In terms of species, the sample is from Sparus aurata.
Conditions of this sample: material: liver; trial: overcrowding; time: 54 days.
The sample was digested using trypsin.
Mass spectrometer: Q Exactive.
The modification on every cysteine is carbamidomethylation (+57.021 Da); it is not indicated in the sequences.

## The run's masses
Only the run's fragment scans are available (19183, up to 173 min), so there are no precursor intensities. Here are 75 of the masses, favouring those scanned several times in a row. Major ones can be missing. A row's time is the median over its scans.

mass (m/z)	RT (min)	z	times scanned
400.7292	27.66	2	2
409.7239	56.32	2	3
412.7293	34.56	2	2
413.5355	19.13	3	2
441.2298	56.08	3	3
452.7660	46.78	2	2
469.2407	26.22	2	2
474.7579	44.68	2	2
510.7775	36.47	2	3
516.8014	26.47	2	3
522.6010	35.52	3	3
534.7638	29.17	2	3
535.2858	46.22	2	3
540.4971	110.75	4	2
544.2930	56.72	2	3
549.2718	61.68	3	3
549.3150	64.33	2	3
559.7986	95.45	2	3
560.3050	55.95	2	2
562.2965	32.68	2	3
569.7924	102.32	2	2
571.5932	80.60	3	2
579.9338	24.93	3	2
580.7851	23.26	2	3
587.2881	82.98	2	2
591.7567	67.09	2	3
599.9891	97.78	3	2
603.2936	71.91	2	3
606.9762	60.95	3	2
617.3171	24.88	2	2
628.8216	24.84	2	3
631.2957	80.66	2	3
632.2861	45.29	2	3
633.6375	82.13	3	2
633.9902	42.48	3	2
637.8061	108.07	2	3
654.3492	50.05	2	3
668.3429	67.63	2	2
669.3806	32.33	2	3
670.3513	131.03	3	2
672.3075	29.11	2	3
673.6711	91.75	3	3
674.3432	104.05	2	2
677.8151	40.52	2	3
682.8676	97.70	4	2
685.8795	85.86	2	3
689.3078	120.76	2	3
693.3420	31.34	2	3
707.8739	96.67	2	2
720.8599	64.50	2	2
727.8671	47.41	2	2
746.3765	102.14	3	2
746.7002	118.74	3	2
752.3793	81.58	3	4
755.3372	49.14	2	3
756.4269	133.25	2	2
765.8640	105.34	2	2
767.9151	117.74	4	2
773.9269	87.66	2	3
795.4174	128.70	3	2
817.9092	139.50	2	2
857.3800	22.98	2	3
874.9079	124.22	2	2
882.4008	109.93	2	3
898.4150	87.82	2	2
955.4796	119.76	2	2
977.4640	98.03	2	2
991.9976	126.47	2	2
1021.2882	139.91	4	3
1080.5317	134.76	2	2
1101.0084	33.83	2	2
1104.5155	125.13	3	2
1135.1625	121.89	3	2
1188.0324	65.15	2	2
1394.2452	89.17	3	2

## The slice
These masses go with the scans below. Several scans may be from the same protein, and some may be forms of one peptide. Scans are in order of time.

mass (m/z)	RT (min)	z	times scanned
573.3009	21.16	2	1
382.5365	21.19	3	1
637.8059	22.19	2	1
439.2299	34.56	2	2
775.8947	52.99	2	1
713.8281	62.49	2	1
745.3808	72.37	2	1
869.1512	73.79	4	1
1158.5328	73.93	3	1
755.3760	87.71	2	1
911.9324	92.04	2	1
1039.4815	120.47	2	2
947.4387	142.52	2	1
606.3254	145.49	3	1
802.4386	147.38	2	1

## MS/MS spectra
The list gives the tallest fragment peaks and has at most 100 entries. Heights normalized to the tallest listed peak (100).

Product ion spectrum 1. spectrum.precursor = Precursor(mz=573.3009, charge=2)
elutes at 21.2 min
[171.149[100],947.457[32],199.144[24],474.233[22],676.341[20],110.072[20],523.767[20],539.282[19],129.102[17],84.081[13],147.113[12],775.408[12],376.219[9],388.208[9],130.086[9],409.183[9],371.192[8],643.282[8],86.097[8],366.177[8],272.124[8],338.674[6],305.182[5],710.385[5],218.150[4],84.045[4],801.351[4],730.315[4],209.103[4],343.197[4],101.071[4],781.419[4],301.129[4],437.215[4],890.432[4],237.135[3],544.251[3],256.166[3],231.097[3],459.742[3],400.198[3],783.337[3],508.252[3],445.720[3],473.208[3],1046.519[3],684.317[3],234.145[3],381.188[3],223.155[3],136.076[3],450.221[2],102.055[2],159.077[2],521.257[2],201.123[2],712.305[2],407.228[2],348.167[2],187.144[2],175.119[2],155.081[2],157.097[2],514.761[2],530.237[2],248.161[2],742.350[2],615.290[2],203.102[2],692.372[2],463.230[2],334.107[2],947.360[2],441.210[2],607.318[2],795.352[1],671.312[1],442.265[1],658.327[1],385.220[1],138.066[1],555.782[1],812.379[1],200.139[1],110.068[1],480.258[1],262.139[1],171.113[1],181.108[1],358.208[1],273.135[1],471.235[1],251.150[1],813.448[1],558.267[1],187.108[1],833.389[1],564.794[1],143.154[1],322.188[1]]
Labelled peaks: y1 147.113, y2 218.150, y3 305.182, y4 376.219, y5 539.282, y6 676.341, y6++ 338.674, y7 775.408, y7++ 388.208, y8 890.432, y8++ 445.720, y9 947.457, y9++ 474.233, y10 1046.519, y10++ 523.767, b2 199.144, b3 256.166, b4 371.192, b6 607.318, y1-H2O 129.102, y1-NH3 130.086, y2-H2O 200.139, y2-NH3 201.123, y4-H2O 358.208, y6-H2O 658.327, y10-H2O++ 514.761, a2 171.149, a4 343.197, int(VG) 157.097, int(AS) 159.077, int(VH) 237.135, int(VGD) 272.124, int(HY-CO) 273.135, int(HY) 301.129, int(VHY) 400.198, int(GDVH) 409.183, int(VHYA) 471.235, imm(K-NH3) 84.081, imm(H) 110.072, imm(Y) 136.076
Suggested sequence: VVGDVHYASAK
Confidence in the match: confident, 99%
Lower-ranked matches: none

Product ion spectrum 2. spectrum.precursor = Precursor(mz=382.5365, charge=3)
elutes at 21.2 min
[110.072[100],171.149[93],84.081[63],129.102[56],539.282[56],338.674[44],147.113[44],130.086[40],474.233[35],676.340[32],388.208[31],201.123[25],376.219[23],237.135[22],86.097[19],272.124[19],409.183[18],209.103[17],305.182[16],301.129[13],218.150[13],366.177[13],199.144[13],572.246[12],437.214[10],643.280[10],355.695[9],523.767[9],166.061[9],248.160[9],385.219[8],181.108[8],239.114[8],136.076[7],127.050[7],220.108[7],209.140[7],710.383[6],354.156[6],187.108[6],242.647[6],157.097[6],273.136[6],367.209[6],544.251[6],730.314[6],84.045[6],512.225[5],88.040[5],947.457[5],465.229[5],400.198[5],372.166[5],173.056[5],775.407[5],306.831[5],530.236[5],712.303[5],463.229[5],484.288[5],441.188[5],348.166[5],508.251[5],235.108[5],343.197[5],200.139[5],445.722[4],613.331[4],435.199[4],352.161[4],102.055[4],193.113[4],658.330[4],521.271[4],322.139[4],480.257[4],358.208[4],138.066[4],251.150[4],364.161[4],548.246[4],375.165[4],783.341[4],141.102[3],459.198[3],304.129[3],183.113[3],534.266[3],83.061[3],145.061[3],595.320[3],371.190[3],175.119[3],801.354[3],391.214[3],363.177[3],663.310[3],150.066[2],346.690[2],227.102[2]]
Same neutral mass as scan 1, in a different charge state and at about the same time. Recurring here: scan 1's y6, y6++, y7, y7++, y8++, y9, y9++ and y10++.
Labelled peaks: y1 147.113, y2 218.150, y3 305.182, y4 376.219, y5 539.282, y6 676.340, y6++ 338.674, y7 775.407, y7++ 388.208, y8++ 445.722, y9 947.457, y9++ 474.233, y10++ 523.767, b2 199.144, b4 371.190, y1-H2O 129.102, y1-NH3 130.086, y2-H2O 200.139, y2-NH3 201.123, y4-H2O 358.208, y5-H2O 521.271, y6-H2O 658.330, y9-H2O++ 465.229, a2 171.149, a4 343.197, int(GD-CO) 145.061, int(VG) 157.097, int(GD) 173.056, int(VH-CO) 209.140, int(YA) 235.108, int(VH) 237.135, int(VGD) 272.124, int(HY-CO) 273.136, int(HY) 301.129, int(YAS-H2O) 304.129, int(YAS) 322.139, int(DVH) 352.161, int(HYA) 372.166, int(VHY) 400.198, int(GDVH) 409.183, int(HYAS) 459.198, imm(K-NH3) 84.081, imm(D) 88.040, imm(H) 110.072, imm(Y) 136.076
Suggested sequence: VVGDVHYASAK
Confidence in the match: confident, 99%
Lower-ranked matches: none

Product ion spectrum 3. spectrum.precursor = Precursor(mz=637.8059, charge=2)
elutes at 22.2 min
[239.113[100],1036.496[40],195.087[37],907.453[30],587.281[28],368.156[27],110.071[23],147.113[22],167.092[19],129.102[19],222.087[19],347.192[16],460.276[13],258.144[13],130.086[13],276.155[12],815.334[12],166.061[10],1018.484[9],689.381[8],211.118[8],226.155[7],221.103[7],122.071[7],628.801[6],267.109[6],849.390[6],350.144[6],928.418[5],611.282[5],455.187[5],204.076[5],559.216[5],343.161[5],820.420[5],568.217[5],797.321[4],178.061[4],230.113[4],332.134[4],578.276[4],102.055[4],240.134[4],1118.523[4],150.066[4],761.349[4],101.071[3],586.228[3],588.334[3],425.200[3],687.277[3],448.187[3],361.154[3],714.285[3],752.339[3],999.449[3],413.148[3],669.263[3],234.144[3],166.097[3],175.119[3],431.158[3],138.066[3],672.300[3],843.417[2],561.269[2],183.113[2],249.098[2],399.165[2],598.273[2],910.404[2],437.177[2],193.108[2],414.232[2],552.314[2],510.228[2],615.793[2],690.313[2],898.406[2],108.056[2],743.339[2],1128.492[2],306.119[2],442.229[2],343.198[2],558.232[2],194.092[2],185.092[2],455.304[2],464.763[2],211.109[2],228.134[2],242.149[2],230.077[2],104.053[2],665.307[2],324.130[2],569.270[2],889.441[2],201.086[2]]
Labelled peaks: y1 147.113, y2 276.155, y3 347.192, y4 460.276, y5 588.334, y6 689.381, y7 820.420, y8 907.453, y9 1036.496, y10++ 587.281, b2 239.113, b3 368.156, b4 455.187, b5 586.228, b6 687.277, b7 815.334, b8 928.418, b9 999.449, b10 1128.492, y1-H2O 129.102, y1-NH3 130.086, y2-H2O 258.144, y8-H2O 889.441, y9-H2O 1018.484, y10-H2O++ 578.276, b2-H2O 221.103, b3-H2O 350.144, b4-H2O 437.177, b5-H2O 568.217, b6-H2O 669.263, b7-H2O 797.321, b7-H2O++ 399.165, b8-H2O 910.404, a2 211.118, a5 558.232, precursor-H2O++ 628.801, int(AE) 201.086, int(TQ) 230.113, int(QL) 242.149, int(HE-H2O) 249.098, int(HE) 267.109, int(TQL) 343.198, int(MTQ) 361.154, int(TQLA) 414.232, int(SMTQ) 448.187, imm(Q) 101.071, imm(E) 102.055, imm(M) 104.053, imm(H) 110.071
Suggested sequence: THESMTQLAEK
Confidence in the match: confident, 99%
Lower-ranked matches: none
Further peaks fit a co-eluting peptide: LNDVAGPKPTAPSSQSESK [z=3] - b2 228.134, y2 234.144, b3 343.161, b4 442.229, y6 665.307, y7 752.339, y8 849.390, y11 1118.523

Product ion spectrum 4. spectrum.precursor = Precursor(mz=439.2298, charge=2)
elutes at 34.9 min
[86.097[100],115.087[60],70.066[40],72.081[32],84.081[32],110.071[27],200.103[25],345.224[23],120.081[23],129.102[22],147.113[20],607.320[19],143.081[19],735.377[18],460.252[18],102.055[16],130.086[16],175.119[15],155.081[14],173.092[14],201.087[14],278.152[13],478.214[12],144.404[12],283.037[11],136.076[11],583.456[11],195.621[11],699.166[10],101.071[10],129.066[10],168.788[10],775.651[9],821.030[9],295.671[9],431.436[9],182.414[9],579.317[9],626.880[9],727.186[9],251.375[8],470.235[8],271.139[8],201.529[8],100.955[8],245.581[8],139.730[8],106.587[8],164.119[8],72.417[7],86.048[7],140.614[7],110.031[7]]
Labelled peaks: y1 175.119, y3 345.224, y4 460.252, y5 607.320, y7 735.377, b2 143.081, b3 200.103, b4 271.139, a2 115.087, imm(V) 72.081, imm(F) 120.081
Suggested sequence: AAGAFDAVR
Confidence in the match: confident, 99%
Lower-ranked matches: none

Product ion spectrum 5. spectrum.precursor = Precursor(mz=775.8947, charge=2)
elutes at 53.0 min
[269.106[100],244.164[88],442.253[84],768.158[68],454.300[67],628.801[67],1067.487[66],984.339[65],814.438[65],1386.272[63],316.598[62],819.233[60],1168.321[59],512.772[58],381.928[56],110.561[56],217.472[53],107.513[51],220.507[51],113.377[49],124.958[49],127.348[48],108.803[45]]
Labelled peaks: y2 244.164, y4 454.300, y8 814.438, b2 269.106
Suggested sequence: MHGGGPTVTAGMPLPK
Confidence in the match: probable, 90%
Lower-ranked matches: none

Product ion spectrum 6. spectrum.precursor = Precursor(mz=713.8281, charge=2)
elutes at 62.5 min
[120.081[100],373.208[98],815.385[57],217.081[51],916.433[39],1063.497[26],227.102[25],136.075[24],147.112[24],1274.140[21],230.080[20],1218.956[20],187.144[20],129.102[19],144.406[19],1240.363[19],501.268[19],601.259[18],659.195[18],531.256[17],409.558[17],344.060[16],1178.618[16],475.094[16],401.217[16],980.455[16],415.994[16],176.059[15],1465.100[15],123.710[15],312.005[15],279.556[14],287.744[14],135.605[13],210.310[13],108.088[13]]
Labelled peaks: y1 147.112, y3 373.208, y5 501.268, y9 815.385, y10 916.433, y11 1063.497, b2 217.081, y1-H2O 129.102, int(PE) 227.102, imm(F) 120.081
Suggested sequence: TDFFTGGEAGAPEK
Confidence in the match: confident, 99%
Lower-ranked matches: none

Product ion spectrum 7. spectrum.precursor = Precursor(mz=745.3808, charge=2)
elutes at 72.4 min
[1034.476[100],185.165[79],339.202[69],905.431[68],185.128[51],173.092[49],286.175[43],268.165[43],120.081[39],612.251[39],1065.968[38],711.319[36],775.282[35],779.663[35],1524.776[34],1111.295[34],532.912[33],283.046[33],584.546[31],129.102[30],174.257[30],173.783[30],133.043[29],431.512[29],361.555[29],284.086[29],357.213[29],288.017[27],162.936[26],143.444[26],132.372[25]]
Labelled peaks: y8 905.431, y9 1034.476, b2 185.128, b3 286.175, b4 357.213, y1-H2O 129.102, b3-H2O 268.165, b4-H2O 339.202, imm(C(cam)) 133.043
Suggested sequence: ALTAVEGDCDVVLK
Confidence in the match: probable, 90%
Lower-ranked matches: none

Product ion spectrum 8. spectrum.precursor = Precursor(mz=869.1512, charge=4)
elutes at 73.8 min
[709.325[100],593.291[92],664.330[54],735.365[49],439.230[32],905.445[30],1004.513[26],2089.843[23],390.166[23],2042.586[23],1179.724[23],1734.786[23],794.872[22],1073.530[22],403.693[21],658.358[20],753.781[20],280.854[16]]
Labelled peaks: y5 593.291, y6 664.330, y7 735.365, b6 709.325, b7++ 403.693, b8 905.445, b9 1004.513, b10-H2O 1073.530, int(PYE) 390.166
Suggested sequence: NIHSEQPVVSQEYTDNGHEIMGSSVAAPYEGK
Confidence in the match: possible, 60%
Lower-ranked matches: none

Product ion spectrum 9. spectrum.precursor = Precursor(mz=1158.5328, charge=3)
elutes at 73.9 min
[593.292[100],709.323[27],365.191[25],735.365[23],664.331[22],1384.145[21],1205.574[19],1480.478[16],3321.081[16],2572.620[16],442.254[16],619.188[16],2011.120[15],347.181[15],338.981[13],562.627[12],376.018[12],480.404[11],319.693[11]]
Labelled peaks: y5 593.292, y6 664.331, y7 735.365, b3 365.191, b6 709.323, b3-H2O 347.181
Suggested sequence: NIHSEQPVVSQEYTDNGHEIMGSSVAAPYEGK
Confidence in the match: possible, 60%
Lower-ranked matches: none

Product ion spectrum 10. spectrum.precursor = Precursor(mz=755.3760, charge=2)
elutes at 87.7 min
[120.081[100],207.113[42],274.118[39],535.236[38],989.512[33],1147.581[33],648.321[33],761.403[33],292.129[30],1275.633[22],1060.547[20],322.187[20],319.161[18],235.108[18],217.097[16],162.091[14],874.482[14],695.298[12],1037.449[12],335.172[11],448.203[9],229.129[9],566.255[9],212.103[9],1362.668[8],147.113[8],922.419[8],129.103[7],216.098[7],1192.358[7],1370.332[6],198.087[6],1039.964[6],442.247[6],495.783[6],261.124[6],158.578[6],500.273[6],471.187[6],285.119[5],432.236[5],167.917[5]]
Labelled peaks: y1 147.113, y3 319.161, y4 448.203, y5 535.236, y6 648.321, y7 761.403, y8 874.482, y9 989.512, y10 1060.547, y11 1147.581, y13 1275.633, y14 1362.668, b2 235.108, b3 292.129, y1-H2O 129.103, b2-H2O 217.097, b3-H2O 274.118, a2 207.113, int(SGA-H2O) 198.087, int(SGA) 216.098, imm(F) 120.081
Suggested sequence: FSGASADILLSEGDK
Confidence in the match: confident, 99%
Lower-ranked matches: none

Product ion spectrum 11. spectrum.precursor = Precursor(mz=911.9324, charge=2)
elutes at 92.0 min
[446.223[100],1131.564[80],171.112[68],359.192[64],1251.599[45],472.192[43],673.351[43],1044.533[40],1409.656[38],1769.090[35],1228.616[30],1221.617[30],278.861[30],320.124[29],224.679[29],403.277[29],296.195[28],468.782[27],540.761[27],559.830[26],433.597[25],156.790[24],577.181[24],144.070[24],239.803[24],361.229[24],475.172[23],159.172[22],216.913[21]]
Labelled peaks: y3 359.192, y4 446.223, y6 673.351, y10 1044.533, y11 1131.564, b2 171.112, int(DGF) 320.124
Suggested sequence: VAADGFMSSNGINISPDK
Confidence in the match: probable, 90%
Lower-ranked matches: none

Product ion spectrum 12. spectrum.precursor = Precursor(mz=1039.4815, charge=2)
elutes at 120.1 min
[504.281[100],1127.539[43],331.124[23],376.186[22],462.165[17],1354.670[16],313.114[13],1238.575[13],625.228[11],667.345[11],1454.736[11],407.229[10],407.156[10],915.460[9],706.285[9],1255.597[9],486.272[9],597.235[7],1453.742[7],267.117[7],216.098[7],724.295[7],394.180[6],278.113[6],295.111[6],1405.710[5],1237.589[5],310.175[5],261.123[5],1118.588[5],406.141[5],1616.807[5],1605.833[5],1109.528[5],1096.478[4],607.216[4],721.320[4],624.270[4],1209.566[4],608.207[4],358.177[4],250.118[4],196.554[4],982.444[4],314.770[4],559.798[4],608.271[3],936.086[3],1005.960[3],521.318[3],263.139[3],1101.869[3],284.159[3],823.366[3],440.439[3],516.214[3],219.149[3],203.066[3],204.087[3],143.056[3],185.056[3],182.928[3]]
Labelled peaks: y2 310.175, y3 407.229, y4 504.281, y5 667.345, y7 915.460, y9 1127.539, y10 1255.597, y11 1354.670, y12 1453.742, y13 1616.807, b2 203.066, b3 331.124, b4 462.165, b5 625.228, b6 724.295, b7 823.366, y4-H2O 486.272, y9-H2O 1109.528, y10-H2O 1237.589, y10-NH3 1238.575, b2-H2O 185.056, b3-H2O 313.114, b5-H2O 607.216, b5-NH3 608.207, b6-H2O 706.285, a5 597.235, int(SQ) 216.098, int(YP) 261.123, int(YV) 263.139, int(MY-CO) 267.117, int(MY) 295.111, int(YPP) 358.177, int(MYV) 394.180, int(PDTFY) 624.270, int(PDTFYP) 721.320, y12 isotope 1454.736
Suggested sequence: DSQMYVVQPDTFYPPYK
Confidence in the match: confident, 99%
Lower-ranked matches: none

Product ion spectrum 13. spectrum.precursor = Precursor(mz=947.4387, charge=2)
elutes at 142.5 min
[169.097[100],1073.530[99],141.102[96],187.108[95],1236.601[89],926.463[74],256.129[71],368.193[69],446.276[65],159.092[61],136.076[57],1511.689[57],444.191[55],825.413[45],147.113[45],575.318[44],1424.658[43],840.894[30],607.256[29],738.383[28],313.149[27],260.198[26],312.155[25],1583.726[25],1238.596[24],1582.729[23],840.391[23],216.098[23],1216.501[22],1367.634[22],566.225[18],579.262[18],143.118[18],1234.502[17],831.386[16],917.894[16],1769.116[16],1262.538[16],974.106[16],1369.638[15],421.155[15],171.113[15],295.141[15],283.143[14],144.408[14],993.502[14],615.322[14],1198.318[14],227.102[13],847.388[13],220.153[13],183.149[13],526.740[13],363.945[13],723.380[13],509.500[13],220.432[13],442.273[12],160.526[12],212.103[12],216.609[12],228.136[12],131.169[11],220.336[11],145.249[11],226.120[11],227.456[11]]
Labelled peaks: y1 147.113, y2 260.198, y3 446.276, y4 575.318, y5 738.383, y6 825.413, y7 926.463, y8 1073.530, y9 1236.601, y10 1367.634, y11 1424.658, y12 1511.689, y13 1582.729, y14++ 840.391, b3 312.155, y14-H2O++ 831.386, a2 187.108, int(PA-CO) 141.102, int(PA) 169.097, int(ASG) 216.098, int(PAS) 256.129, int(PASG) 313.149, int(PASGM) 444.191, int(SYEW) 566.225, int(PASGMY) 607.256, imm(Y) 136.076, imm(W) 159.092, y14++ isotope 840.894, y13 isotope 1583.726
Suggested sequence: DVPASGMYFTSYEWLK
Confidence in the match: confident, 99%
Lower-ranked matches: none

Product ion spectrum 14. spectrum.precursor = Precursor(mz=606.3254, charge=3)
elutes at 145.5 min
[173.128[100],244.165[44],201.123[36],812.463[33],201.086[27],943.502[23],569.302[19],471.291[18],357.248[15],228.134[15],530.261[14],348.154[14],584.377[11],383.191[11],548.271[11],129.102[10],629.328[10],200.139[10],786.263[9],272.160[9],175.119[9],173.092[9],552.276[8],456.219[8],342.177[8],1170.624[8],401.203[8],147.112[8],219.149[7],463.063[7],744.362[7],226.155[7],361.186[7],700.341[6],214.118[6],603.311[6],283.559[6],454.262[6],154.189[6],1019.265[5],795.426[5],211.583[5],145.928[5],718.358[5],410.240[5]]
Labelled peaks: y1 147.112, y2 244.165, y3 357.248, y4 471.291, y5 584.377, y7 812.463, y8 943.502, y10 1170.624, b2 201.123, b3 272.160, b4 401.203, b5 548.271, y1-H2O 129.102, y2-H2O 226.155, y4-NH3 454.262, y7-NH3 795.426, b4-H2O 383.191, b5-H2O 530.261, b6-H2O 629.328, b7-NH3 744.362, a2 173.128, int(AE-CO) 173.092, int(NI-CO) 200.139, int(AE) 201.086, int(VN) 214.118, int(NI) 228.134, int(NNL) 342.177, int(AEF) 348.154, int(FVN) 361.186, int(NNLN) 456.219
Suggested sequence: SLAEFVNIMNNLNLPK
Confidence in the match: confident, 99%
Lower-ranked matches: none

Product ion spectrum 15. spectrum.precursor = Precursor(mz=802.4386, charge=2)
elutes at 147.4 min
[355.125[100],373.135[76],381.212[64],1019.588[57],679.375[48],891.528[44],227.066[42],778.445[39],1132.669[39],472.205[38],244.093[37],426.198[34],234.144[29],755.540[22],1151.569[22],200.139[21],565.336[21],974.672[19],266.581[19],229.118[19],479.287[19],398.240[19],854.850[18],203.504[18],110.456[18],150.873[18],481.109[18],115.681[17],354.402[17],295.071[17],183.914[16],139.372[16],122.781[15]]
Labelled peaks: y2 234.144, y3 381.212, y5 565.336, y6 679.375, y7 778.445, y8 891.528, y9 1019.588, y10 1132.669, b3 373.135, b4 472.205, b2-H2O 227.066, b3-H2O 355.125, int(DQ) 244.093, int(LVNA) 398.240
Suggested sequence: EDQVIQLVNAIFSK
Confidence in the match: confident, 99%
Lower-ranked matches: none

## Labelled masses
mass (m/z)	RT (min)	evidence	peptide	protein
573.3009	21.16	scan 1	VVGDVHYASAK	MTHFD1
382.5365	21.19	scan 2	VVGDVHYASAK	MTHFD1
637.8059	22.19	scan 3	THESMTQLAEK	Cytochrome P450, family 2, subfamily P, polypeptide 6 (A0A671V956)
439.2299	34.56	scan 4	AAGAFDAVR	MTHFD1
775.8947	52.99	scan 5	MHGGGPTVTAGMPLPK	MTHFD1
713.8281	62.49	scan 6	TDFFTGGEAGAPEK	NUDC
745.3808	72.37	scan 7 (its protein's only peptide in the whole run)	ALTAVEGDCDVVLK	Alpha-2-HS-glycoprotein 2 (A0A671UQD9) (rests on one peptide)
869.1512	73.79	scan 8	NIHSEQPVVSQEYTDNGHEIMGSSVAAPYEGK (uncertain)	Paraoxonase (A0A671TVX3), if the peptide is right
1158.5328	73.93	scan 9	NIHSEQPVVSQEYTDNGHEIMGSSVAAPYEGK (uncertain)	Paraoxonase (A0A671TVX3), if the peptide is right
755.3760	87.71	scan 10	FSGASADILLSEGDK	ETHE1
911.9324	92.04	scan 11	VAADGFMSSNGINISPDK	Paraoxonase (A0A671TVX3)
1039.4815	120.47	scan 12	DSQMYVVQPDTFYPPYK	fgb
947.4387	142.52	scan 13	DVPASGMYFTSYEWLK	SLC25A20
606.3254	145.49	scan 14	SLAEFVNIMNNLNLPK	ETHE1
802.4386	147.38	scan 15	EDQVIQLVNAIFSK	RPN2

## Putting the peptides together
- Scans 1, 2, 4 and 5: 3 peptides of C-1-tetrahydrofolate synthase, cytoplasmic (MTHFD1, A0A671XDP2). These scans cover residues 251-261, 705-720 and 775-783 of its 934 residues.
- Scans 10 and 14: 2 peptides of Persulfide dioxygenase ETHE1, mitochondrial (ETHE1, A0A671Y3J4). These scans cover residues 148-162 and 261-276 of its 295 residues.